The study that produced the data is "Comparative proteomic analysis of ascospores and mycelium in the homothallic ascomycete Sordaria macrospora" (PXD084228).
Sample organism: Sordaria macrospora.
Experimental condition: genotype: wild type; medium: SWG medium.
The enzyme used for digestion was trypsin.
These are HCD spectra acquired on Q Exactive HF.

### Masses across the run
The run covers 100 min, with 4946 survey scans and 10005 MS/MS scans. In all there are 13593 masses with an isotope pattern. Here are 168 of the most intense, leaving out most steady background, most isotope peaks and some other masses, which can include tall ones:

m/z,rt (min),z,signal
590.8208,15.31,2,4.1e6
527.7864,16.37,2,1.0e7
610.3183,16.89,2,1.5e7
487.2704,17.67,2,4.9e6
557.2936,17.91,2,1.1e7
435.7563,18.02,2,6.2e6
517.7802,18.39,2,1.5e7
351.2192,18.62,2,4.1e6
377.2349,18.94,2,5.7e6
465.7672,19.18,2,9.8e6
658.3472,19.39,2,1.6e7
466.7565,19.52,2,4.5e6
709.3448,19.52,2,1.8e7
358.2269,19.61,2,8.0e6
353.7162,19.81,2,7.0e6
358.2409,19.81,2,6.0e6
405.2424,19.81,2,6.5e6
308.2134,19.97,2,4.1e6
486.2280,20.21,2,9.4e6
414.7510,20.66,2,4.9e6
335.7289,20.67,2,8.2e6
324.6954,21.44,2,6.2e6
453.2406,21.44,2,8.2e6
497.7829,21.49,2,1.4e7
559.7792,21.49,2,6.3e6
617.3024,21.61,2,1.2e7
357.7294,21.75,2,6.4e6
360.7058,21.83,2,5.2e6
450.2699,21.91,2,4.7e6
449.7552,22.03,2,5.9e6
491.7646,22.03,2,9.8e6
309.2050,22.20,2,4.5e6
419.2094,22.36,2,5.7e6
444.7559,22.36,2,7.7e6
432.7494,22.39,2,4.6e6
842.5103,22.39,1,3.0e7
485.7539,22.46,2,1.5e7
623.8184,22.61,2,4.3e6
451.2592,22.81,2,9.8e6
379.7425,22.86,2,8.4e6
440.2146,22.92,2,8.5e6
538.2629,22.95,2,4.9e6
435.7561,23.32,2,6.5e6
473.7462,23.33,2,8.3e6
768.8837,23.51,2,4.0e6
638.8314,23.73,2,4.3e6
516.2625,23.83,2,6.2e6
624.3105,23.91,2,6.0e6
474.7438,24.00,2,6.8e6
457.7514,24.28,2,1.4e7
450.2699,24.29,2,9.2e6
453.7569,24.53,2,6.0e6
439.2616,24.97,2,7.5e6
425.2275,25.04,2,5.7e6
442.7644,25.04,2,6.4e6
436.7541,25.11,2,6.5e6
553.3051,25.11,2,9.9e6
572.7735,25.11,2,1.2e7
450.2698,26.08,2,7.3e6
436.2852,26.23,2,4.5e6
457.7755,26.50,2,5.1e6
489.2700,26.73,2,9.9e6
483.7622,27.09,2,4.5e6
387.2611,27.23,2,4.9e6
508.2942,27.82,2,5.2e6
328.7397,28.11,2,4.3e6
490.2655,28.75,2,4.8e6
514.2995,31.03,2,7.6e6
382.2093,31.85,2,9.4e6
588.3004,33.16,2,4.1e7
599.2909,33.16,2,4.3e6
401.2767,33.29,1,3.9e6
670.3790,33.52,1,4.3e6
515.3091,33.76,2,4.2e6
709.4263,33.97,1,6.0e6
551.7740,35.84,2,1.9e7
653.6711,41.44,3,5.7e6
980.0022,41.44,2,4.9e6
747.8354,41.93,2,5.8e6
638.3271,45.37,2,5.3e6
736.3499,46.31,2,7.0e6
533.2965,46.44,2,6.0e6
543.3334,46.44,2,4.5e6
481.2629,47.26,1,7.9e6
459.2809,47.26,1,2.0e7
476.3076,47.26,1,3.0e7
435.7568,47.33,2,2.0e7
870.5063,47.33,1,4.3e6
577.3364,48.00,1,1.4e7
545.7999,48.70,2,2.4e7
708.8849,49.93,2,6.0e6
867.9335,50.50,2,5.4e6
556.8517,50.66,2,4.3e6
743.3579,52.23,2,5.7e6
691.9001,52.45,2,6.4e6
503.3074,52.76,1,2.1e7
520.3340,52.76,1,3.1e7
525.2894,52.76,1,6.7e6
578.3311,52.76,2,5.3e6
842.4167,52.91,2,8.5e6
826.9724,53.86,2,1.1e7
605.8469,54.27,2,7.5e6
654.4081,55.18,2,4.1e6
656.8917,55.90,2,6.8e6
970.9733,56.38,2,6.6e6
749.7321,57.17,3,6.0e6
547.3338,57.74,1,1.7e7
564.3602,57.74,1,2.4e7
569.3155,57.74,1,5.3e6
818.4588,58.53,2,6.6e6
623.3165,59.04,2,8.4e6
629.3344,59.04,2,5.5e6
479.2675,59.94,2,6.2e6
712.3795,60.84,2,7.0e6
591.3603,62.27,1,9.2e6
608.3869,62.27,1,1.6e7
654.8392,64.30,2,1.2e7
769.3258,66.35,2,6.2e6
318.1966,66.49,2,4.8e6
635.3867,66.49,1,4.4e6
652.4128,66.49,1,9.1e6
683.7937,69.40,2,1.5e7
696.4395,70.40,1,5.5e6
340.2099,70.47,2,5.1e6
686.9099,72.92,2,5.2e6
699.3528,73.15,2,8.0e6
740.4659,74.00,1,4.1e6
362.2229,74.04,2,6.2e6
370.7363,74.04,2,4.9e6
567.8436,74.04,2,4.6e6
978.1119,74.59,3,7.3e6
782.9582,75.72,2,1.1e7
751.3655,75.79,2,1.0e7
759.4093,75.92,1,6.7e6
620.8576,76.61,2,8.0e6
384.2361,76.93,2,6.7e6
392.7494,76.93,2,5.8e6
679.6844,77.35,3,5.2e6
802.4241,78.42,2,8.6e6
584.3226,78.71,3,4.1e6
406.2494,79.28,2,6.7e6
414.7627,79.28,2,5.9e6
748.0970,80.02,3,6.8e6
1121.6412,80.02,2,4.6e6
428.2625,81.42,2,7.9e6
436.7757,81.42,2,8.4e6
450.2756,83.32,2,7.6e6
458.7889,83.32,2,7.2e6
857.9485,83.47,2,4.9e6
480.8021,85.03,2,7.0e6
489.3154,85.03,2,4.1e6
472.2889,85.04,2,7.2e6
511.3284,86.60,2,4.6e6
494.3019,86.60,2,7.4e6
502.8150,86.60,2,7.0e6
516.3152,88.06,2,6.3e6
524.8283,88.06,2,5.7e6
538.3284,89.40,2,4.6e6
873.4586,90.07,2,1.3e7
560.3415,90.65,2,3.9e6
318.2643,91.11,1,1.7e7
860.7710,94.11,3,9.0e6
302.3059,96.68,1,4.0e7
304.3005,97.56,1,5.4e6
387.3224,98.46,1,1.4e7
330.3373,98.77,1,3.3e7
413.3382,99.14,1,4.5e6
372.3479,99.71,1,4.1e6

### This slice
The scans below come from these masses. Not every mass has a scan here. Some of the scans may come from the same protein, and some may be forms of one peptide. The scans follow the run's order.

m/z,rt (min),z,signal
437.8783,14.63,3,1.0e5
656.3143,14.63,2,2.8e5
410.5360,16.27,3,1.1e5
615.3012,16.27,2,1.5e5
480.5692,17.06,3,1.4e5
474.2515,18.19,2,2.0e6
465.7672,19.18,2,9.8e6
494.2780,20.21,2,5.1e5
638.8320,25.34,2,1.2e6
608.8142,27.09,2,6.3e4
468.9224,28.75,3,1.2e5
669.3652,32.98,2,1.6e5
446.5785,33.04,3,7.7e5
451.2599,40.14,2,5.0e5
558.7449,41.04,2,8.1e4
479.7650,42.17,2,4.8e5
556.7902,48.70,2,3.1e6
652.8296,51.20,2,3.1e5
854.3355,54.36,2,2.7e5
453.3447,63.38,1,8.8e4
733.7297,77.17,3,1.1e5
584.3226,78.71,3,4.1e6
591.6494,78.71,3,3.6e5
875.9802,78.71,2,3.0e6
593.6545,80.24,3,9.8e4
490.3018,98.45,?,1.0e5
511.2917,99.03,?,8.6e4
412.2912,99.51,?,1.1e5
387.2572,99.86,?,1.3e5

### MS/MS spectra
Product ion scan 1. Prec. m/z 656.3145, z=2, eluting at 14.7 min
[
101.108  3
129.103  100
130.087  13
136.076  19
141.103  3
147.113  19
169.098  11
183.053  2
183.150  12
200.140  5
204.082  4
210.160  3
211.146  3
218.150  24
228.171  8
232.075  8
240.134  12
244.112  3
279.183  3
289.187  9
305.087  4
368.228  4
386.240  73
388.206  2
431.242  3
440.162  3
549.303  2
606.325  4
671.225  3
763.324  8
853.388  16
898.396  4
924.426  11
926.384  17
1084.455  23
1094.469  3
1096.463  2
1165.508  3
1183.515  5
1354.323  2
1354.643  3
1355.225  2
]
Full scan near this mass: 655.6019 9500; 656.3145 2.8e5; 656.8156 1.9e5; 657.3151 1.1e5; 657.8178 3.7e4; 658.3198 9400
Sequences that fit: {"KVC[Carbamidomethyl]ASC[Carbamidomethyl]GYPAAK": "near certain, 99%"}
Protein: Ribosomal protein L37 (SMACR_05410, A0A8S8ZMG4)
Matched peaks:
[
101.108  3 <a1>
129.103  100 <y1-H2O>
130.087  13 <y1-NH3>
136.076  19 <Y immonium>
141.103  3 <internal PA-CO>
147.113  19 <y1>
169.098  11 <internal PA>
183.053  2 <unassigned>
183.150  12 <unassigned>
200.140  5 <y2-H2O>
204.082  4 <internal C[Carbamidomethyl]A-CO>
210.160  3 <b2-H2O>
211.146  3 <b2-NH3>
218.150  24 <y2>
228.171  8 <b2>
232.075  8 <internal C[Carbamidomethyl]A>
240.134  12 <internal PAA>
244.112  3 <unassigned>
279.183  3 <unassigned>
289.187  9 <y3>
305.087  4 <unassigned>
368.228  4 <y4-H2O>
386.240  73 <y4>
388.206  2 <b3>
431.242  3 <unassigned>
440.162  3 <unassigned>
549.303  2 <y5>
606.325  4 <y6>
671.225  3 <unassigned>
763.324  8 <b7>
853.388  16 <y8>
898.396  4 <a8>
924.426  11 <y9>
926.384  17 <b8>
1084.455  23 <y10>
1094.469  3 <b10>
1096.463  2 <unassigned>
1165.508  3 <b11>
1183.515  5 <y11>
1354.323  2 <unassigned>
1354.643  3 <unassigned>
1355.225  2 <unassigned>
]

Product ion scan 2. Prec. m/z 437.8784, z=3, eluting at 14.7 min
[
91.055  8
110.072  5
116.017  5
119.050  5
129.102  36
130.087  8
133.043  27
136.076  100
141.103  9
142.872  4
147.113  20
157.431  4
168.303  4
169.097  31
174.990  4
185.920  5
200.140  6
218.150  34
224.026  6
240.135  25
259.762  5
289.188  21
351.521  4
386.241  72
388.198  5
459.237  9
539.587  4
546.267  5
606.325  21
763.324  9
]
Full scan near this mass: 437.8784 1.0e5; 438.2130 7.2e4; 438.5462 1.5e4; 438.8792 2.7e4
The same neutral mass as scan 1, in a different charge state and at about the same time. Recurring here: that scan's b3, b7, y1, y2, y3, y4 and y6.
Sequences that fit: {"KVC[Carbamidomethyl]ASC[Carbamidomethyl]GYPAAK": "near certain, 99%"}
Protein: Ribosomal protein L37 (SMACR_05410, A0A8S8ZMG4)
Matched peaks:
[
91.055  8 <unassigned>
110.072  5 <unassigned>
116.017  5 <unassigned>
119.050  5 <unassigned>
129.102  36 <y1-H2O>
130.087  8 <y1-NH3>
133.043  27 <C(cam) immonium>
136.076  100 <Y immonium>
141.103  9 <internal PA-CO>
142.872  4 <unassigned>
147.113  20 <y1>
157.431  4 <unassigned>
168.303  4 <unassigned>
169.097  31 <internal PA>
174.990  4 <unassigned>
185.920  5 <unassigned>
200.140  6 <y2-H2O>
218.150  34 <y2>
224.026  6 <unassigned>
240.135  25 <internal PAA>
259.762  5 <unassigned>
289.188  21 <y3>
351.521  4 <unassigned>
386.241  72 <y4>
388.198  5 <b3>
459.237  9 <b4>
539.587  4 <unassigned>
546.267  5 <b5>
606.325  21 <y6>
763.324  9 <b7>
]

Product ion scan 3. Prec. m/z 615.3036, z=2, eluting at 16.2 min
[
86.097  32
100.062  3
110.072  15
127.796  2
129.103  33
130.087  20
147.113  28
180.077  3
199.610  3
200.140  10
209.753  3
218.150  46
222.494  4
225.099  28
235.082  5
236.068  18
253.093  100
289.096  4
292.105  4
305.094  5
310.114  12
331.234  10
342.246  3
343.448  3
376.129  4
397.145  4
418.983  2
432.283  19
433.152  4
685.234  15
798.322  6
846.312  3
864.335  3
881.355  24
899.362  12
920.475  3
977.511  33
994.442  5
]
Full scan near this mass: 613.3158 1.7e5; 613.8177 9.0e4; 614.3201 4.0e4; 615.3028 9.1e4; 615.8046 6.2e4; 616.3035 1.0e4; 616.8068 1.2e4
Sequences that fit: {"DHGSC[Carbamidomethyl]QITIAK": "near certain, 99%"}
Protein: 40S ribosomal protein S21 (SMACR_04909, A0A8S8ZQD3)
Matched peaks:
[
86.097  32 <L/I immonium>
100.062  3 <unassigned>
110.072  15 <H immonium>
127.796  2 <unassigned>
129.103  33 <y1-H2O>
130.087  20 <y1-NH3>
147.113  28 <y1>
180.077  3 <unassigned>
199.610  3 <unassigned>
200.140  10 <y2-H2O>
209.753  3 <unassigned>
218.150  46 <y2>
222.494  4 <unassigned>
225.099  28 <a2>
235.082  5 <b2-H2O>
236.068  18 <unassigned>
253.093  100 <b2>
289.096  4 <internal C[Carbamidomethyl]Q>
292.105  4 <b3-H2O>
305.094  5 <unassigned>
310.114  12 <b3>
331.234  10 <y3>
342.246  3 <unassigned>
343.448  3 <unassigned>
376.129  4 <internal SC[Carbamidomethyl]Q>
397.145  4 <b4>
418.983  2 <unassigned>
432.283  19 <y4>
433.152  4 <internal GSC[Carbamidomethyl]Q>
685.234  15 <b6>
798.322  6 <b7>
846.312  3 <unassigned>
864.335  3 <unassigned>
881.355  24 <b8-H2O>
899.362  12 <b8>
920.475  3 <y8>
977.511  33 <y9>
994.442  5 <b9-H2O>
]

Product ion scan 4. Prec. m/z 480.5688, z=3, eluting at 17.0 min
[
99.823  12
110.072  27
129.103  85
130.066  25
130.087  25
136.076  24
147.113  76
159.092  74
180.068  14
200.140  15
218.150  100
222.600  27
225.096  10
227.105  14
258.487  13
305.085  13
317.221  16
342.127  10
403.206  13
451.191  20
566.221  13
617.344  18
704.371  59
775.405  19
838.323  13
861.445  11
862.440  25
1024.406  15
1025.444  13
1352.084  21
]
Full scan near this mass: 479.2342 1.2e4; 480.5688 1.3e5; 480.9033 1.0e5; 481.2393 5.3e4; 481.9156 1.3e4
Sequences that fit: {"VPEDHSASGGWVAK": "near certain, 99%"}
Protein: Glycine cleavage system H protein (SMACR_07976, A0A8S8ZPK6)
Matched peaks:
[
99.823  12 <unassigned>
110.072  27 <H immonium>
129.103  85 <y1-H2O>
130.066  25 <unassigned>
130.087  25 <y1-NH3>
136.076  24 <unassigned>
147.113  76 <y1>
159.092  74 <W immonium>
180.068  14 <unassigned>
200.140  15 <y2-H2O>
218.150  100 <y2>
222.600  27 <unassigned>
225.096  10 <internal HS>
227.105  14 <unassigned>
258.487  13 <unassigned>
305.085  13 <unassigned>
317.221  16 <y3>
342.127  10 <internal PED>
403.206  13 <unassigned>
451.191  20 <unassigned>
566.221  13 <internal PEDHS>
617.344  18 <y6>
704.371  59 <y7>
775.405  19 <y8>
838.323  13 <unassigned>
861.445  11 <unassigned>
862.440  25 <y9>
1024.406  15 <unassigned>
1025.444  13 <unassigned>
1352.084  21 <unassigned>
]

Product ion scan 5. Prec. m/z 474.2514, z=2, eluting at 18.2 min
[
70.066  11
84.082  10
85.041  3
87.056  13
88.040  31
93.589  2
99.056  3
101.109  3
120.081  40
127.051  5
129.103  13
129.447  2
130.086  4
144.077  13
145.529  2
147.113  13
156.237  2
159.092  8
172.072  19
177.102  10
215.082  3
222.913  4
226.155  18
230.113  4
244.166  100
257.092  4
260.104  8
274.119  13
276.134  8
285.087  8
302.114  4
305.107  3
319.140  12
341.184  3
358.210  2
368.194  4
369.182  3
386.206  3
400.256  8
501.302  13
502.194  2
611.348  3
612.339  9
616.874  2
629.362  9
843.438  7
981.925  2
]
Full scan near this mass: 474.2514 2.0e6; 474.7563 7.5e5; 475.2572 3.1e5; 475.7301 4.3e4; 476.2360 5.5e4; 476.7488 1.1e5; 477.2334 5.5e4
Sequences that fit: {"NGFQTGVPK": "near certain, 99%"}
Protein: Ribosomal protein L37 (SMACR_05410, A0A8S8ZMG4)
Matched peaks:
[
70.066  11 <P immonium>
84.082  10 <K-NH3 immonium>
85.041  3 <unassigned>
87.056  13 <a1>
88.040  31 <unassigned>
93.589  2 <unassigned>
99.056  3 <unassigned>
101.109  3 <K immonium>
120.081  40 <F immonium>
127.051  5 <unassigned>
129.103  13 <y1-H2O>
129.447  2 <unassigned>
130.086  4 <y1-NH3>
144.077  13 <a2>
145.529  2 <unassigned>
147.113  13 <y1>
156.237  2 <unassigned>
159.092  8 <unassigned>
172.072  19 <b2>
177.102  10 <unassigned>
215.082  3 <unassigned>
222.913  4 <unassigned>
226.155  18 <y2-H2O>
230.113  4 <internal QT>
244.166  100 <y2>
257.092  4 <unassigned>
260.104  8 <unassigned>
274.119  13 <unassigned>
276.134  8 <internal FQ>
285.087  8 <unassigned>
302.114  4 <b3-NH3>
305.107  3 <unassigned>
319.140  12 <b3>
341.184  3 <unassigned>
358.210  2 <unassigned>
368.194  4 <unassigned>
369.182  3 <unassigned>
386.206  3 <internal QTGV>
400.256  8 <y4>
501.302  13 <y5>
502.194  2 <unassigned>
611.348  3 <y6-H2O>
612.339  9 <y6-NH3>
616.874  2 <unassigned>
629.362  9 <y6>
843.438  7 <unassigned>
981.925  2 <unassigned>
]

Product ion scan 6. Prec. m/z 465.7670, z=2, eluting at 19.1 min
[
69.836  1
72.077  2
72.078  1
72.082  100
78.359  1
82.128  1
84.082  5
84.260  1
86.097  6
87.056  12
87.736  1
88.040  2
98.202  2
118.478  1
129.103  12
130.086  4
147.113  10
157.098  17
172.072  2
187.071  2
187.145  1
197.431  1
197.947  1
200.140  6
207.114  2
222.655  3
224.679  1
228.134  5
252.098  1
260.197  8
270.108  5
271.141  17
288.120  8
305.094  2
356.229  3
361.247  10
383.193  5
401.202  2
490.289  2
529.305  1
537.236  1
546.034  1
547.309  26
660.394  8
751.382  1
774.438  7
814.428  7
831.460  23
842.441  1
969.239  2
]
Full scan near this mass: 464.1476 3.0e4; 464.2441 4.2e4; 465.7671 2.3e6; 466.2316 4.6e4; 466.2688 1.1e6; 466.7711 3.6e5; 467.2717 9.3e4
Sequences that fit: {"VGNLGETIK": "near certain, 99%"}
Protein: 60S ribosomal protein L22 (SMACR_06549, A0A8S8ZXL2)
Matched peaks:
[
69.836  1 <unassigned>
72.077  2 <unassigned>
72.078  1 <unassigned>
72.082  100 <V immonium>
78.359  1 <unassigned>
82.128  1 <unassigned>
84.082  5 <K-NH3 immonium>
84.260  1 <unassigned>
86.097  6 <L/I immonium>
87.056  12 <N immonium>
87.736  1 <unassigned>
88.040  2 <unassigned>
98.202  2 <unassigned>
118.478  1 <unassigned>
129.103  12 <a2>
130.086  4 <y1-NH3>
147.113  10 <y1>
157.098  17 <b2>
172.072  2 <internal GN>
187.071  2 <internal GE>
187.145  1 <unassigned>
197.431  1 <unassigned>
197.947  1 <unassigned>
200.140  6 <internal NL-CO>
207.114  2 <unassigned>
222.655  3 <unassigned>
224.679  1 <unassigned>
228.134  5 <internal NL>
252.098  1 <unassigned>
260.197  8 <y2>
270.108  5 <internal GET-H2O>
271.141  17 <b3>
288.120  8 <internal GET>
305.094  2 <unassigned>
356.229  3 <unassigned>
361.247  10 <y3>
383.193  5 <unassigned>
401.202  2 <internal LGET>
490.289  2 <y4>
529.305  1 <y5-H2O>
537.236  1 <unassigned>
546.034  1 <unassigned>
547.309  26 <y5>
660.394  8 <y6>
751.382  1 <unassigned>
774.438  7 <y7>
814.428  7 <y8-NH3>
831.460  23 <y8>
842.441  1 <unassigned>
969.239  2 <unassigned>
]

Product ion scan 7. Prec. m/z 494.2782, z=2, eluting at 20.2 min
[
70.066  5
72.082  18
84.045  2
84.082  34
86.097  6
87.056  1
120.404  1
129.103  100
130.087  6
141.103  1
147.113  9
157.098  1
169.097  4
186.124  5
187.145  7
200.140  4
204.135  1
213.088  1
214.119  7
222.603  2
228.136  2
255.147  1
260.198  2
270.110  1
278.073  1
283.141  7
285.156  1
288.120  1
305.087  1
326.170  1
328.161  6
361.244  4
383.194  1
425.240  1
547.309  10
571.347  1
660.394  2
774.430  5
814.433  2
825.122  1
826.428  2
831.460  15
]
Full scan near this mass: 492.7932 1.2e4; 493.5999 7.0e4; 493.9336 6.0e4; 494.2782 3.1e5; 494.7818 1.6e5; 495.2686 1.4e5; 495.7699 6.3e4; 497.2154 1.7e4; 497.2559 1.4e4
Against scan 6, the neutral mass is about 57.02 Da heavier. Recurring here: that scan's y1, y2, y3, y5, y6, y7 and y8. Moved by the same mass: scan 6's b2 to 214.119, b3 to 328.161.
Sequences that fit: {"[Carbamidomethyl]-VGNLGETIK": "very likely, 85%"}
Protein: 60S ribosomal protein L22 (SMACR_06549, A0A8S8ZXL2)
Matched peaks:
[
70.066  5 <unassigned>
72.082  18 <V immonium>
84.045  2 <E-H2O immonium>
84.082  34 <K-NH3 immonium>
86.097  6 <L/I immonium>
87.056  1 <N immonium>
120.404  1 <unassigned>
129.103  100 <a1>
130.087  6 <y1-NH3>
141.103  1 <unassigned>
147.113  9 <y1>
157.098  1 <b1>
169.097  4 <unassigned>
186.124  5 <a2>
187.145  7 <unassigned>
200.140  4 <internal NL-CO>
204.135  1 <unassigned>
213.088  1 <unassigned>
214.119  7 <b2>
222.603  2 <unassigned>
228.136  2 <internal NL>
255.147  1 <unassigned>
260.198  2 <y2>
270.110  1 <internal GET-H2O>
278.073  1 <unassigned>
283.141  7 <unassigned>
285.156  1 <internal GNL>
288.120  1 <internal GET>
305.087  1 <unassigned>
326.170  1 <unassigned>
328.161  6 <b3>
361.244  4 <y3>
383.194  1 <unassigned>
425.240  1 <unassigned>
547.309  10 <y5>
571.347  1 <unassigned>
660.394  2 <y6>
774.430  5 <y7>
814.433  2 <y8-NH3>
825.122  1 <unassigned>
826.428  2 <unassigned>
831.460  15 <y8>
]

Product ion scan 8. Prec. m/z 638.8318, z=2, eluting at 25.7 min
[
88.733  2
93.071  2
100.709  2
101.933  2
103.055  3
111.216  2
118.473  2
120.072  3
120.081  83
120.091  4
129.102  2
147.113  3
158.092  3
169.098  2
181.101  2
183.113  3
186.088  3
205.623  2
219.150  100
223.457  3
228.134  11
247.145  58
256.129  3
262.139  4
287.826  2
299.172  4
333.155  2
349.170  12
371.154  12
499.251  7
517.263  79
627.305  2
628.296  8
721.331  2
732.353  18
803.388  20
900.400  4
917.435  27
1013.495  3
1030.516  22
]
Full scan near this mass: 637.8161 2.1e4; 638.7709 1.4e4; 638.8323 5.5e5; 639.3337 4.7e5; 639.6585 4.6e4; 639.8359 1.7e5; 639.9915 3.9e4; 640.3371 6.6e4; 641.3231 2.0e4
Sequences that fit: {"FVINASQPASDK": "near certain, 99%"}
Protein: 60S ribosomal protein L22 (SMACR_06549, A0A8S8ZXL2)
Matched peaks:
[
88.733  2 <unassigned>
93.071  2 <unassigned>
100.709  2 <unassigned>
101.933  2 <unassigned>
103.055  3 <unassigned>
111.216  2 <unassigned>
118.473  2 <unassigned>
120.072  3 <unassigned>
120.081  83 <F immonium>
120.091  4 <unassigned>
129.102  2 <y1-H2O>
147.113  3 <y1>
158.092  3 <internal NA-CO>
169.098  2 <internal PA>
181.101  2 <unassigned>
183.113  3 <unassigned>
186.088  3 <internal NA>
205.623  2 <unassigned>
219.150  100 <a2>
223.457  3 <unassigned>
228.134  11 <internal IN>
247.145  58 <b2>
256.129  3 <internal PAS>
262.139  4 <y2>
287.826  2 <unassigned>
299.172  4 <internal INA>
333.155  2 <unassigned>
349.170  12 <y3>
371.154  12 <internal PASD>
499.251  7 <y5-H2O>
517.263  79 <y5>
627.305  2 <y6-H2O>
628.296  8 <y6-NH3>
721.331  2 <unassigned>
732.353  18 <y7>
803.388  20 <y8>
900.400  4 <y9-NH3>
917.435  27 <y9>
1013.495  3 <y10-NH3>
1030.516  22 <y10>
]

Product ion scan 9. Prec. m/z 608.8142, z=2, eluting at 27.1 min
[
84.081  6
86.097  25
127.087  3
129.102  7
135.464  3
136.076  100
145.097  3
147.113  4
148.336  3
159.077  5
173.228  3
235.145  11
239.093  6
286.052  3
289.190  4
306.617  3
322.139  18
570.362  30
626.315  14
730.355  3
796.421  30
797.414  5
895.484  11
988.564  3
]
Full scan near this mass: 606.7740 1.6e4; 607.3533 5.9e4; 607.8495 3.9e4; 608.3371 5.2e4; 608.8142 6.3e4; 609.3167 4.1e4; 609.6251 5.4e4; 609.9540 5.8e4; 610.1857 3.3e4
Sequences that fit: {"TGYVGISSYAAK": "near certain, 99%"}
Protein: Glycine cleavage system H protein (SMACR_07976, A0A8S8ZPK6)
Matched peaks:
[
84.081  6 <K-NH3 immonium>
86.097  25 <L/I immonium>
127.087  3 <unassigned>
129.102  7 <y1-H2O>
135.464  3 <unassigned>
136.076  100 <Y immonium>
145.097  3 <unassigned>
147.113  4 <y1>
148.336  3 <unassigned>
159.077  5 <b2>
173.228  3 <unassigned>
235.145  11 <unassigned>
239.093  6 <unassigned>
286.052  3 <unassigned>
289.190  4 <y3>
306.617  3 <unassigned>
322.139  18 <b3>
570.362  30 <unassigned>
626.315  14 <y6>
730.355  3 <unassigned>
796.421  30 <y8>
797.414  5 <unassigned>
895.484  11 <y9>
988.564  3 <unassigned>
]

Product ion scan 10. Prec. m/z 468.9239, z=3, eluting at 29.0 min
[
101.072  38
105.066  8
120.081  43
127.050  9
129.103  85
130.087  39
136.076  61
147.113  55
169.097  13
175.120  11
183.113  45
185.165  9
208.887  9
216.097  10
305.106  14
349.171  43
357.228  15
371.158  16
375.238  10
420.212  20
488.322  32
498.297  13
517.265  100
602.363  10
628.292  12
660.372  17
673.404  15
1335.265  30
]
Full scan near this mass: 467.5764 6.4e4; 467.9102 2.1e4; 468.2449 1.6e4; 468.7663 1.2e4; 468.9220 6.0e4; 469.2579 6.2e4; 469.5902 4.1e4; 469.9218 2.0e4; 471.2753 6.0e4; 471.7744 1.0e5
Compared with scan 8, the neutral mass is about 128.10 Da heavier. Shared peaks include that scan's y1, y3 and y5. Moved by the same mass: that scan's b2 to 375.238 (b3 here).
Sequences that fit: {"KFVINASQPASDK": "near certain, 99%"}
Protein: 60S ribosomal protein L22 (SMACR_06549, A0A8S8ZXL2)
Matched peaks:
[
101.072  38 <Q immonium>
105.066  8 <unassigned>
120.081  43 <F immonium>
127.050  9 <unassigned>
129.103  85 <y1-H2O>
130.087  39 <y1-NH3>
136.076  61 <unassigned>
147.113  55 <y1>
169.097  13 <internal PA>
175.120  11 <unassigned>
183.113  45 <unassigned>
185.165  9 <unassigned>
208.887  9 <unassigned>
216.097  10 <internal SQ>
305.106  14 <unassigned>
349.171  43 <y3>
357.228  15 <b3-H2O>
371.158  16 <internal PASD>
375.238  10 <b3>
420.212  20 <y4>
488.322  32 <b4>
498.297  13 <unassigned>
517.265  100 <y5>
602.363  10 <b5>
628.292  12 <y6-NH3>
660.372  17 <unassigned>
673.404  15 <b6>
1335.265  30 <unassigned>
]

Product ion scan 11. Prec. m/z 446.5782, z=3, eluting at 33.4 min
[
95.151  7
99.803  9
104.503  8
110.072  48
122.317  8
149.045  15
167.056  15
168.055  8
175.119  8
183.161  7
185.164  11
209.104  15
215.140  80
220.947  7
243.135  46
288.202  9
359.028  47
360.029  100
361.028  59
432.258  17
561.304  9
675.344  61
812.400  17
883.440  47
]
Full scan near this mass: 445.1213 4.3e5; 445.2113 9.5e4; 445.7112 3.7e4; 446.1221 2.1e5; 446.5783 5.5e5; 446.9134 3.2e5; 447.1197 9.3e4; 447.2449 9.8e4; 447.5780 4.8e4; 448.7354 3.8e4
Sequences that fit: {"IEIVAHNELSGR": "near certain, 99%"}
Protein: 60S ribosomal protein L22 (SMACR_06549, A0A8S8ZXL2)
Matched peaks:
[
95.151  7 <unassigned>
99.803  9 <unassigned>
104.503  8 <unassigned>
110.072  48 <H immonium>
122.317  8 <unassigned>
149.045  15 <unassigned>
167.056  15 <unassigned>
168.055  8 <unassigned>
175.119  8 <y1>
183.161  7 <unassigned>
185.164  11 <unassigned>
209.104  15 <internal AH>
215.140  80 <a2>
220.947  7 <unassigned>
243.135  46 <b2>
288.202  9 <unassigned>
359.028  47 <unassigned>
360.029  100 <unassigned>
361.028  59 <unassigned>
432.258  17 <y4>
561.304  9 <y5>
675.344  61 <y6>
812.400  17 <y7>
883.440  47 <y8>
]

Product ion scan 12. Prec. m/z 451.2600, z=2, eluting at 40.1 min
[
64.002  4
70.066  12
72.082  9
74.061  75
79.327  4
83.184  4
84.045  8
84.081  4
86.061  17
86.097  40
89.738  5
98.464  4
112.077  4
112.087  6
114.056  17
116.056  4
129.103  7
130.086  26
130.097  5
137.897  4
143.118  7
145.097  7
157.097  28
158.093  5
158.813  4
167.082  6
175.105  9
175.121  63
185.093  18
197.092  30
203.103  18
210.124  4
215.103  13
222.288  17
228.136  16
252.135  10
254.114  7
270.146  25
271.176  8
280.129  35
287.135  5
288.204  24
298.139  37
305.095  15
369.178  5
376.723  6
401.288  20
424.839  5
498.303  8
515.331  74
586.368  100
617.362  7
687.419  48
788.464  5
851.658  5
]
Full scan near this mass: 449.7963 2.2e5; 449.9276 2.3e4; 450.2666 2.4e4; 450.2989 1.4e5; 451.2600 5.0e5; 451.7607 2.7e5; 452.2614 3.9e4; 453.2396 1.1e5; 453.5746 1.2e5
Sequences that fit: {"[Acetyl]-ATTANLLR": "near certain, 99%"}
Protein: Uncharacterized protein (SMACR_09159, A0A8S9A0W4)
Matched peaks:
[
64.002  4 <unassigned>
70.066  12 <unassigned>
72.082  9 <unassigned>
74.061  75 <T immonium>
79.327  4 <unassigned>
83.184  4 <unassigned>
84.045  8 <unassigned>
84.081  4 <unassigned>
86.061  17 <a1>
86.097  40 <L/I immonium>
89.738  5 <unassigned>
98.464  4 <unassigned>
112.077  4 <unassigned>
112.087  6 <R-NH3 immonium>
114.056  17 <b1>
116.056  4 <unassigned>
129.103  7 <unassigned>
130.086  26 <unassigned>
130.097  5 <unassigned>
137.897  4 <unassigned>
143.118  7 <unassigned>
145.097  7 <unassigned>
157.097  28 <unassigned>
158.093  5 <y1-NH3>
158.813  4 <unassigned>
167.082  6 <unassigned>
175.105  9 <unassigned>
175.121  63 <y1>
185.093  18 <internal TT-H2O>
197.092  30 <b2-H2O>
203.103  18 <internal TT>
210.124  4 <unassigned>
215.103  13 <b2>
222.288  17 <unassigned>
228.136  16 <internal NL>
252.135  10 <unassigned>
254.114  7 <unassigned>
270.146  25 <unassigned>
271.176  8 <y2-NH3>
280.129  35 <unassigned>
287.135  5 <internal TAN>
288.204  24 <y2>
298.139  37 <b3-H2O>
305.095  15 <unassigned>
369.178  5 <b4-H2O>
376.723  6 <unassigned>
401.288  20 <y3>
424.839  5 <unassigned>
498.303  8 <y4-NH3>
515.331  74 <y4>
586.368  100 <y5>
617.362  7 <unassigned>
687.419  48 <y6>
788.464  5 <y7>
851.658  5 <unassigned>
]

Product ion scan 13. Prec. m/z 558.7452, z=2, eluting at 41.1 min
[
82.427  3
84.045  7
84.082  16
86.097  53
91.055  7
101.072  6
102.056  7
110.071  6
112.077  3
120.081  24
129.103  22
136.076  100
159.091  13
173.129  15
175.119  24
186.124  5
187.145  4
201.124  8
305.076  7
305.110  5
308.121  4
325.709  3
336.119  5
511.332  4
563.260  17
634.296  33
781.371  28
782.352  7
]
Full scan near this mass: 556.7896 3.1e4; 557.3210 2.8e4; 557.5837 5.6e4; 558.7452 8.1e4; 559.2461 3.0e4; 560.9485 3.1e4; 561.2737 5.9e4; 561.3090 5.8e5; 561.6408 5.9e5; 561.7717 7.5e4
Sequences that fit: {"DGYFAC[Carbamidomethyl]LDR": "near certain, 98%"}
Protein: Uncharacterized protein (SMACR_08735, A0A8S9A002)
Matched peaks:
[
82.427  3 <unassigned>
84.045  7 <unassigned>
84.082  16 <unassigned>
86.097  53 <L/I immonium>
91.055  7 <unassigned>
101.072  6 <unassigned>
102.056  7 <unassigned>
110.071  6 <unassigned>
112.077  3 <unassigned>
120.081  24 <F immonium>
129.103  22 <unassigned>
136.076  100 <Y immonium>
159.091  13 <unassigned>
173.129  15 <unassigned>
175.119  24 <y1>
186.124  5 <unassigned>
187.145  4 <unassigned>
201.124  8 <unassigned>
305.076  7 <unassigned>
305.110  5 <unassigned>
308.121  4 <a3>
325.709  3 <unassigned>
336.119  5 <b3>
511.332  4 <unassigned>
563.260  17 <y4>
634.296  33 <y5>
781.371  28 <y6>
782.352  7 <unassigned>
]

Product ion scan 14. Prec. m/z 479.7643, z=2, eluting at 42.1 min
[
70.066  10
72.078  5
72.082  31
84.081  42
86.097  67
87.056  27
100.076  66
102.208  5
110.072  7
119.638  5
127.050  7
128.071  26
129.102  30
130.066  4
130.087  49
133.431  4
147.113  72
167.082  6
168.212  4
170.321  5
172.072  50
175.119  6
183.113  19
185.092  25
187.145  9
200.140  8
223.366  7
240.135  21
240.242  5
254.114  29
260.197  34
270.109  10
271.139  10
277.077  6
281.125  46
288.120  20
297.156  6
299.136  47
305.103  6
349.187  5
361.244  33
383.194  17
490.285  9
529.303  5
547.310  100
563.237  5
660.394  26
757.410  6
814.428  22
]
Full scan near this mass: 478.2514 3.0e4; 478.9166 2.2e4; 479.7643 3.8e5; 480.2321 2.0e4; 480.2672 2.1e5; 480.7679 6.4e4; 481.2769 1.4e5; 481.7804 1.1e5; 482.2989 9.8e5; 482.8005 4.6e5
Relative to scan 6, this peptide measures about 27.99 Da heavier. Shared peaks include that scan's y1, y2, y3, y4, y5 and y6. Moved by the same mass: scan 6's b2 to 185.092, b3 to 299.136.
Sequences that fit: {"[Formyl]-VGNLGETIK": "very likely, 90%"}
Protein: 60S ribosomal protein L22 (SMACR_06549, A0A8S8ZXL2)
Matched peaks:
[
70.066  10 <unassigned>
72.078  5 <unassigned>
72.082  31 <V immonium>
84.081  42 <K-NH3 immonium>
86.097  67 <L/I immonium>
87.056  27 <N immonium>
100.076  66 <a1>
102.208  5 <unassigned>
110.072  7 <unassigned>
119.638  5 <unassigned>
127.050  7 <unassigned>
128.071  26 <b1>
129.102  30 <y1-H2O>
130.066  4 <unassigned>
130.087  49 <y1-NH3>
133.431  4 <unassigned>
147.113  72 <y1>
167.082  6 <b2-H2O>
168.212  4 <unassigned>
170.321  5 <unassigned>
172.072  50 <internal GN>
175.119  6 <unassigned>
183.113  19 <unassigned>
185.092  25 <b2>
187.145  9 <unassigned>
200.140  8 <unassigned>
223.366  7 <unassigned>
240.135  21 <unassigned>
240.242  5 <unassigned>
254.114  29 <unassigned>
260.197  34 <y2>
270.109  10 <internal GET-H2O>
271.139  10 <a3>
277.077  6 <unassigned>
281.125  46 <b3-H2O>
288.120  20 <internal GET>
297.156  6 <unassigned>
299.136  47 <b3>
305.103  6 <unassigned>
349.187  5 <unassigned>
361.244  33 <y3>
383.194  17 <unassigned>
490.285  9 <y4>
529.303  5 <y5-H2O>
547.310  100 <y5>
563.237  5 <unassigned>
660.394  26 <y6>
757.410  6 <y7-NH3>
814.428  22 <y8-NH3>
]

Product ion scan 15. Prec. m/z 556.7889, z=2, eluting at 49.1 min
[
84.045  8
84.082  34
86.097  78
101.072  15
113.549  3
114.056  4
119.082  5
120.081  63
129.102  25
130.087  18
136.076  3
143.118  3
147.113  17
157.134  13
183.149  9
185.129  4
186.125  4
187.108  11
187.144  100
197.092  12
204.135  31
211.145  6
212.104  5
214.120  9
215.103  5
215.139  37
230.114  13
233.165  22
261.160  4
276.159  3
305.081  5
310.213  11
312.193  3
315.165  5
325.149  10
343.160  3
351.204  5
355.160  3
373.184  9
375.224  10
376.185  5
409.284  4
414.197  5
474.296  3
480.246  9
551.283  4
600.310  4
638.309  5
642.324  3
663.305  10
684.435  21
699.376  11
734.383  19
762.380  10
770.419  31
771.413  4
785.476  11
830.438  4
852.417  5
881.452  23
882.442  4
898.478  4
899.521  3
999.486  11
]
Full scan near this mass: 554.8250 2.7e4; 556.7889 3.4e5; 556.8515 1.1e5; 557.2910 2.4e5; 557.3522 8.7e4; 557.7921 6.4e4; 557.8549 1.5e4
Sequences that fit: {"IFDVSAFE[Carbamidomethyl]K": "likely, 70%"}
Protein: 60S ribosomal protein L22 (SMACR_06549, A0A8S8ZXL2), if the peptide is right
Matched peaks:
[
84.045  8 <unassigned>
84.082  34 <K-NH3 immonium>
86.097  78 <L/I immonium>
101.072  15 <unassigned>
113.549  3 <unassigned>
114.056  4 <unassigned>
119.082  5 <unassigned>
120.081  63 <F immonium>
129.102  25 <y1-H2O>
130.087  18 <y1-NH3>
136.076  3 <unassigned>
143.118  3 <unassigned>
147.113  17 <y1>
157.134  13 <unassigned>
183.149  9 <unassigned>
185.129  4 <unassigned>
186.125  4 <unassigned>
187.108  11 <unassigned>
187.144  100 <unassigned>
197.092  12 <unassigned>
204.135  31 <unassigned>
211.145  6 <unassigned>
212.104  5 <unassigned>
214.120  9 <unassigned>
215.103  5 <unassigned>
215.139  37 <unassigned>
230.114  13 <unassigned>
233.165  22 <a2>
261.160  4 <b2>
276.159  3 <unassigned>
305.081  5 <unassigned>
310.213  11 <unassigned>
312.193  3 <unassigned>
315.165  5 <y2-H2O>
325.149  10 <unassigned>
343.160  3 <unassigned>
351.204  5 <unassigned>
355.160  3 <unassigned>
373.184  9 <unassigned>
375.224  10 <unassigned>
376.185  5 <b3>
409.284  4 <unassigned>
414.197  5 <unassigned>
474.296  3 <unassigned>
480.246  9 <y3>
551.283  4 <y4>
600.310  4 <unassigned>
638.309  5 <y5>
642.324  3 <unassigned>
663.305  10 <unassigned>
684.435  21 <unassigned>
699.376  11 <unassigned>
734.383  19 <unassigned>
762.380  10 <b7-H2O>
770.419  31 <unassigned>
771.413  4 <unassigned>
785.476  11 <unassigned>
830.438  4 <unassigned>
852.417  5 <y7>
881.452  23 <unassigned>
882.442  4 <unassigned>
898.478  4 <unassigned>
899.521  3 <unassigned>
999.486  11 <y8>
]

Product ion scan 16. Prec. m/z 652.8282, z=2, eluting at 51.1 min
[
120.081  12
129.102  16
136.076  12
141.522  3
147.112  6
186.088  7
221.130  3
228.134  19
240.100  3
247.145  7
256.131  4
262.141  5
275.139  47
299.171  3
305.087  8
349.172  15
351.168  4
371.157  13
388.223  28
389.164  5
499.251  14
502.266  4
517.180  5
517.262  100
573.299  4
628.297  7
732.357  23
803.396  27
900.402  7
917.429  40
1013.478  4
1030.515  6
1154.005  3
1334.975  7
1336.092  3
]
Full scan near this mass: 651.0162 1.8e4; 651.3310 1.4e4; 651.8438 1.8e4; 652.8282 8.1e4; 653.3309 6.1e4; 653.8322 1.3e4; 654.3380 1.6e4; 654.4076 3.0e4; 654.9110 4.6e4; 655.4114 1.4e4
Compared with scan 8, the neutral mass is about 27.99 Da heavier. Shared peaks include scan 8's y1, y2, y3, y5, y7, y8, y9 and y10. Shifted by that mass: that scan's b2 to 275.139.
Sequences that fit: {"[Formyl]-FVINASQPASDK": "very likely, 85%"}
Protein: 60S ribosomal protein L22 (SMACR_06549, A0A8S8ZXL2)
Matched peaks:
[
120.081  12 <F immonium>
129.102  16 <y1-H2O>
136.076  12 <unassigned>
141.522  3 <unassigned>
147.112  6 <y1>
186.088  7 <internal NA>
221.130  3 <unassigned>
228.134  19 <internal IN>
240.100  3 <unassigned>
247.145  7 <a2>
256.131  4 <internal PAS>
262.141  5 <y2>
275.139  47 <b2>
299.171  3 <internal INA>
305.087  8 <unassigned>
349.172  15 <y3>
351.168  4 <unassigned>
371.157  13 <internal PASD>
388.223  28 <b3>
389.164  5 <unassigned>
499.251  14 <y5-H2O>
502.266  4 <b4>
517.180  5 <unassigned>
517.262  100 <y5>
573.299  4 <b5>
628.297  7 <y6-NH3>
732.357  23 <y7>
803.396  27 <y8>
900.402  7 <y9-NH3>
917.429  40 <y9>
1013.478  4 <y10-NH3>
1030.515  6 <y10>
1154.005  3 <unassigned>
1334.975  7 <unassigned>
1336.092  3 <unassigned>
]

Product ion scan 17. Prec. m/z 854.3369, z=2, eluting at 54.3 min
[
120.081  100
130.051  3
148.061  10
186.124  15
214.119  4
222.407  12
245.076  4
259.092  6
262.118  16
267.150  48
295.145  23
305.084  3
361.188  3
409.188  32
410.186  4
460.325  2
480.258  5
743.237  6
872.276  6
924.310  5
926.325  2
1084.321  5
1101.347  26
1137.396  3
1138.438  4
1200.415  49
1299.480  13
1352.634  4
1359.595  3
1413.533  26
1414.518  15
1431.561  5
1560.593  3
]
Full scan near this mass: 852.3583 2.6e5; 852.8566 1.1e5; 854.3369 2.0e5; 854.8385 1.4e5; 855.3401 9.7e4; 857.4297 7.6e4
Sequences that fit: {"FFNVVNDEAEEDEE with a sodium ion in place of a proton (+21.982 Da) (unlocalised)": "very likely, 90%"}
Protein: 60S ribosomal protein L22 (SMACR_06549, A0A8S8ZXL2)
Matched peaks:
[
120.081  100 <F immonium>
130.051  3 <y1-H2O>
148.061  10 <y1>
186.124  15 <internal NV-CO>
214.119  4 <internal NV>
222.407  12 <unassigned>
245.076  4 <internal DE>
259.092  6 <y2-H2O>
262.118  16 <internal FN>
267.150  48 <a2>
295.145  23 <b2>
305.084  3 <unassigned>
361.188  3 <internal FNV>
409.188  32 <b3>
410.186  4 <unassigned>
460.325  2 <unassigned>
480.258  5 <unassigned>
743.237  6 <y6>
872.276  6 <y7>
924.310  5 <unassigned>
926.325  2 <unassigned>
1084.321  5 <y9-NH3>
1101.347  26 <y9>
1137.396  3 <unassigned>
1138.438  4 <unassigned>
1200.415  49 <y10>
1299.480  13 <y11>
1352.634  4 <unassigned>
1359.595  3 <unassigned>
1413.533  26 <y12>
1414.518  15 <b12-NH3>
1431.561  5 <b12>
1560.593  3 <b13>
]

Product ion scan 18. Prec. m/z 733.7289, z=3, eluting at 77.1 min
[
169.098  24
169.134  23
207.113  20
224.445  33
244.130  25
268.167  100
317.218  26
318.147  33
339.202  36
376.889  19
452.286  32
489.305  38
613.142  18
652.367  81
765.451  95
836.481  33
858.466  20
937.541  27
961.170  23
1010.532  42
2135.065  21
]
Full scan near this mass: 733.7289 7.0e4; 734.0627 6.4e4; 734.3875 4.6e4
Sequences that fit: {"APVALFGVDGTYATALYTAAVK": "very likely, 90%"}
Protein: ATP synthase subunit 5, mitochondrial (SMACR_02347, A0A8S8ZVN6)
Matched peaks:
[
169.098  24 <b2>
169.134  23 <unassigned>
207.113  20 <unassigned>
224.445  33 <unassigned>
244.130  25 <internal ATA>
268.167  100 <b3>
317.218  26 <y3>
318.147  33 <unassigned>
339.202  36 <b4>
376.889  19 <unassigned>
452.286  32 <b5>
489.305  38 <y5>
613.142  18 <unassigned>
652.367  81 <y6>
765.451  95 <y7>
836.481  33 <y8>
858.466  20 <unassigned>
937.541  27 <y9>
961.170  23 <unassigned>
1010.532  42 <b11-H2O>
2135.065  21 <unassigned>
]

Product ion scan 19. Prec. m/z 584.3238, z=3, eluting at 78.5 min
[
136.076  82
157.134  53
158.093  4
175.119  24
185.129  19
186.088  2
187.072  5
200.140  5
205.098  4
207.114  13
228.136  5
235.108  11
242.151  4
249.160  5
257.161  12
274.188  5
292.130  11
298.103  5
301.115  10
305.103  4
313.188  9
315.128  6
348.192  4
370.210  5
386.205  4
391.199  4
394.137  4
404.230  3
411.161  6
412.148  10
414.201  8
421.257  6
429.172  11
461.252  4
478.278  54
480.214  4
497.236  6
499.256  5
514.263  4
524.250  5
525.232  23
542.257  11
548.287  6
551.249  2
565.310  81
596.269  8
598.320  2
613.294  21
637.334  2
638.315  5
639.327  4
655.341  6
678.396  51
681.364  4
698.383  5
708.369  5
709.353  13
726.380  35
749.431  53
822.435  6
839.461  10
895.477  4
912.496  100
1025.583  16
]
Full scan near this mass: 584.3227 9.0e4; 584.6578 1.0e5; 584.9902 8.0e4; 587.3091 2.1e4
Sequences that fit: {"AIQGENIIYALSGFVR": "near certain, 99%"}
Protein: 40S ribosomal protein S21 (SMACR_04909, A0A8S8ZQD3)
Matched peaks:
[
136.076  82 <Y immonium>
157.134  53 <a2>
158.093  4 <y1-NH3>
175.119  24 <y1>
185.129  19 <b2>
186.088  2 <internal QG>
187.072  5 <internal GE>
200.140  5 <internal NI-CO>
205.098  4 <internal GF>
207.114  13 <internal YA-CO>
228.136  5 <internal NI>
235.108  11 <internal YA>
242.151  4 <internal IQ>
249.160  5 <unassigned>
257.161  12 <y2-NH3>
274.188  5 <y2>
292.130  11 <internal SGF>
298.103  5 <unassigned>
301.115  10 <internal GEN>
305.103  4 <unassigned>
313.188  9 <b3>
315.128  6 <unassigned>
348.192  4 <internal IYA>
370.210  5 <b4>
386.205  4 <unassigned>
391.199  4 <internal SGFV>
394.137  4 <unassigned>
404.230  3 <y3-NH3>
411.161  6 <unassigned>
412.148  10 <unassigned>
414.201  8 <internal GENI>
421.257  6 <y3>
429.172  11 <internal QGEN>
461.252  4 <y4-NH3>
478.278  54 <y4>
480.214  4 <unassigned>
497.236  6 <unassigned>
499.256  5 <b5>
514.263  4 <unassigned>
524.250  5 <unassigned>
525.232  23 <unassigned>
542.257  11 <unassigned>
548.287  6 <y5-NH3>
551.249  2 <unassigned>
565.310  81 <y5>
596.269  8 <b6-NH3>
598.320  2 <unassigned>
613.294  21 <b6>
637.334  2 <unassigned>
638.315  5 <unassigned>
639.327  4 <unassigned>
655.341  6 <unassigned>
678.396  51 <y6>
681.364  4 <unassigned>
698.383  5 <a7>
708.369  5 <b7-H2O>
709.353  13 <b7-NH3>
726.380  35 <b7>
749.431  53 <y7>
822.435  6 <b8-NH3>
839.461  10 <b8>
895.477  4 <y8-NH3>
912.496  100 <y8>
1025.583  16 <y9>
]

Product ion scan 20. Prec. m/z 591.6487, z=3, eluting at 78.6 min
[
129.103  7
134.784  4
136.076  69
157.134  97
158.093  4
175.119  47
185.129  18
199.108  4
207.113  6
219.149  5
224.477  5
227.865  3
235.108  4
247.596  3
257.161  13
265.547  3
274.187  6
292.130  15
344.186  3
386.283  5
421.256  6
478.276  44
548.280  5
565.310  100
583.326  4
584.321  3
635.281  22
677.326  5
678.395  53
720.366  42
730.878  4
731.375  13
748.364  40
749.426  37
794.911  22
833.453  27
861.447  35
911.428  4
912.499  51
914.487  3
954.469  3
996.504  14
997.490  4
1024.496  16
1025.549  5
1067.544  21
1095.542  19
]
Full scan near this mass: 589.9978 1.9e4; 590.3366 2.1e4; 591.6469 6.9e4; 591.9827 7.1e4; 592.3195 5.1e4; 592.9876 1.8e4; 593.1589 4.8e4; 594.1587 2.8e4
Compared with scan 19, the neutral mass is about 21.97 Da heavier. The peaks in common include scan 19's y1, y2, y3, y4, y5, y6, y7 and y8. Moved by the same mass: that scan's b6 to 635.281, b7 to 748.364, b8 to 861.447.
Sequences that fit: {"AIQGENIIYALSGFVR and a sodium ion in place of a proton (+21.982 Da), position not fixed by the fragments": "very likely, 90%"}
Protein: 40S ribosomal protein S21 (SMACR_04909, A0A8S8ZQD3)
Matched peaks:
[
129.103  7 <unassigned>
134.784  4 <unassigned>
136.076  69 <Y immonium>
157.134  97 <a2>
158.093  4 <y1-NH3>
175.119  47 <y1>
185.129  18 <b2>
199.108  4 <unassigned>
207.113  6 <internal YA-CO>
219.149  5 <unassigned>
224.477  5 <unassigned>
227.865  3 <unassigned>
235.108  4 <internal YA>
247.596  3 <unassigned>
257.161  13 <y2-NH3>
265.547  3 <unassigned>
274.187  6 <y2>
292.130  15 <internal SGF>
344.186  3 <unassigned>
386.283  5 <unassigned>
421.256  6 <y3>
478.276  44 <y4>
548.280  5 <y5-NH3>
565.310  100 <y5>
583.326  4 <unassigned>
584.321  3 <unassigned>
635.281  22 <b6>
677.326  5 <unassigned>
678.395  53 <y6>
720.366  42 <a7>
730.878  4 <y13 2+>
731.375  13 <unassigned>
748.364  40 <b7>
749.426  37 <y7>
794.911  22 <y14 2+>
833.453  27 <a8>
861.447  35 <b8>
911.428  4 <unassigned>
912.499  51 <y8>
914.487  3 <unassigned>
954.469  3 <unassigned>
996.504  14 <unassigned>
997.490  4 <unassigned>
1024.496  16 <b9>
1025.549  5 <unassigned>
1067.544  21 <a10>
1095.542  19 <b10>
]

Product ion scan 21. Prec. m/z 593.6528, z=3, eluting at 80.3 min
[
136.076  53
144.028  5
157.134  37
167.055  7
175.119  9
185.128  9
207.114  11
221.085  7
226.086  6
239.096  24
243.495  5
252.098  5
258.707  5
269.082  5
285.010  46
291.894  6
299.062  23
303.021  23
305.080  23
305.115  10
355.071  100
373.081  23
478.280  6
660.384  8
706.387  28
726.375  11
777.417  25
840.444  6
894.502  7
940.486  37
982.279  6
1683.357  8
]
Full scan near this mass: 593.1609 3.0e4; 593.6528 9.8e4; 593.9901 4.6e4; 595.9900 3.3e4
Sequences that fit: {"AIQGENIIYALS[Formyl]GFVR": "toss-up, 40%"}
Protein: 40S ribosomal protein S21 (SMACR_04909, A0A8S8ZQD3), if the peptide is right
Matched peaks:
[
136.076  53 <Y immonium>
144.028  5 <unassigned>
157.134  37 <a2>
167.055  7 <unassigned>
175.119  9 <y1>
185.128  9 <b2>
207.114  11 <unassigned>
221.085  7 <unassigned>
226.086  6 <unassigned>
239.096  24 <unassigned>
243.495  5 <unassigned>
252.098  5 <unassigned>
258.707  5 <unassigned>
269.082  5 <unassigned>
285.010  46 <unassigned>
291.894  6 <unassigned>
299.062  23 <unassigned>
303.021  23 <unassigned>
305.080  23 <unassigned>
305.115  10 <unassigned>
355.071  100 <unassigned>
373.081  23 <unassigned>
478.280  6 <y4>
660.384  8 <unassigned>
706.387  28 <y6>
726.375  11 <b7>
777.417  25 <y7>
840.444  6 <unassigned>
894.502  7 <unassigned>
940.486  37 <y8>
982.279  6 <unassigned>
1683.357  8 <unassigned>
]

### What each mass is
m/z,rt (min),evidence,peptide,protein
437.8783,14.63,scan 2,KVC[Carbamidomethyl]ASC[Carbamidomethyl]GYPAAK,Ribosomal protein L37 (A0A8S8ZMG4)
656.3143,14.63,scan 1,KVC[Carbamidomethyl]ASC[Carbamidomethyl]GYPAAK,Ribosomal protein L37 (A0A8S8ZMG4)
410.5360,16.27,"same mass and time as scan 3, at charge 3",DHGSC[Carbamidomethyl]QITIAK,40S ribosomal protein S21 (A0A8S8ZQD3)
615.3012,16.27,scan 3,DHGSC[Carbamidomethyl]QITIAK,40S ribosomal protein S21 (A0A8S8ZQD3)
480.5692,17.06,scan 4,VPEDHSASGGWVAK,Glycine cleavage system H protein (A0A8S8ZPK6)
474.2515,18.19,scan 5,NGFQTGVPK,Ribosomal protein L37 (A0A8S8ZMG4)
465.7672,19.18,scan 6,VGNLGETIK,60S ribosomal protein L22 (A0A8S8ZXL2)
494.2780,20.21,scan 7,[Carbamidomethyl]-VGNLGETIK,60S ribosomal protein L22 (A0A8S8ZXL2)
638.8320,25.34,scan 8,FVINASQPASDK,60S ribosomal protein L22 (A0A8S8ZXL2)
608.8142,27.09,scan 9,TGYVGISSYAAK,Glycine cleavage system H protein (A0A8S8ZPK6)
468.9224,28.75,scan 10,KFVINASQPASDK,60S ribosomal protein L22 (A0A8S8ZXL2)
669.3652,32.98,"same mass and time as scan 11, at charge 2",IEIVAHNELSGR,60S ribosomal protein L22 (A0A8S8ZXL2)
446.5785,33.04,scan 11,IEIVAHNELSGR,60S ribosomal protein L22 (A0A8S8ZXL2)
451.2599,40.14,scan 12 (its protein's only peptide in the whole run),[Acetyl]-ATTANLLR,Uncharacterized protein (A0A8S9A0W4) (rests on one peptide)
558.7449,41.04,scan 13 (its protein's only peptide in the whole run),DGYFAC[Carbamidomethyl]LDR,Uncharacterized protein (A0A8S9A002) (rests on one peptide)
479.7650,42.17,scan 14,[Formyl]-VGNLGETIK,60S ribosomal protein L22 (A0A8S8ZXL2)
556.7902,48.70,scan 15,IFDVSAFE[Carbamidomethyl]K (uncertain),"60S ribosomal protein L22 (A0A8S8ZXL2), if the peptide is right"
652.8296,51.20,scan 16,[Formyl]-FVINASQPASDK,60S ribosomal protein L22 (A0A8S8ZXL2)
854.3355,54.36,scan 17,"FFNVVNDEAEEDEE, carrying a sodium ion in place of a proton (+21.982 Da) at an undetermined site",60S ribosomal protein L22 (A0A8S8ZXL2)
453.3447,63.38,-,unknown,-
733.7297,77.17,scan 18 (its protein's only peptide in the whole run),APVALFGVDGTYATALYTAAVK,"ATP synthase subunit 5, mitochondrial (A0A8S8ZVN6) (rests on one peptide)"
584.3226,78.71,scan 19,AIQGENIIYALSGFVR,40S ribosomal protein S21 (A0A8S8ZQD3)
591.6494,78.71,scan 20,AIQGENIIYALSGFVR with a sodium ion in place of a proton (+21.982 Da) (unlocalised),40S ribosomal protein S21 (A0A8S8ZQD3)
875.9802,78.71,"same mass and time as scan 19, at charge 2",AIQGENIIYALSGFVR,40S ribosomal protein S21 (A0A8S8ZQD3)
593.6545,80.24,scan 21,AIQGENIIYALS[Formyl]GFVR (only a guess),"40S ribosomal protein S21 (A0A8S8ZQD3), if the peptide is right"
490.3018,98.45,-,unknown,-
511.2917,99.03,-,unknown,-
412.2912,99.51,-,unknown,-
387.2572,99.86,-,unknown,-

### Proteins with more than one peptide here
- Scans 1, 2 and 5: 2 peptides of Ribosomal protein L37 (SMACR_05410, A0A8S8ZMG4). These scans cover residues 32-43 and 76-84 of its 92 residues.
- Scans 3, 19 and 20: 2 peptides of 40S ribosomal protein S21 (SMACR_04909, A0A8S8ZQD3). These scans cover residues 28-38 and 45-60 of its 87 residues. Scan 21 may belong here too.
- Scans 4 and 9: 2 peptides of Glycine cleavage system H protein (SMACR_07976, A0A8S8ZPK6). These scans cover residues 56-67 and 127-140 of its 169 residues.
- Scans 6, 7, 8, 10, 11, 14, 16 and 17: 5 peptides of 60S ribosomal protein L22 (SMACR_06549, A0A8S8ZXL2). These scans cover residues 19-31, 52-60, 69-80 and 113-126 of its 126 residues. Scan 15 may belong here too.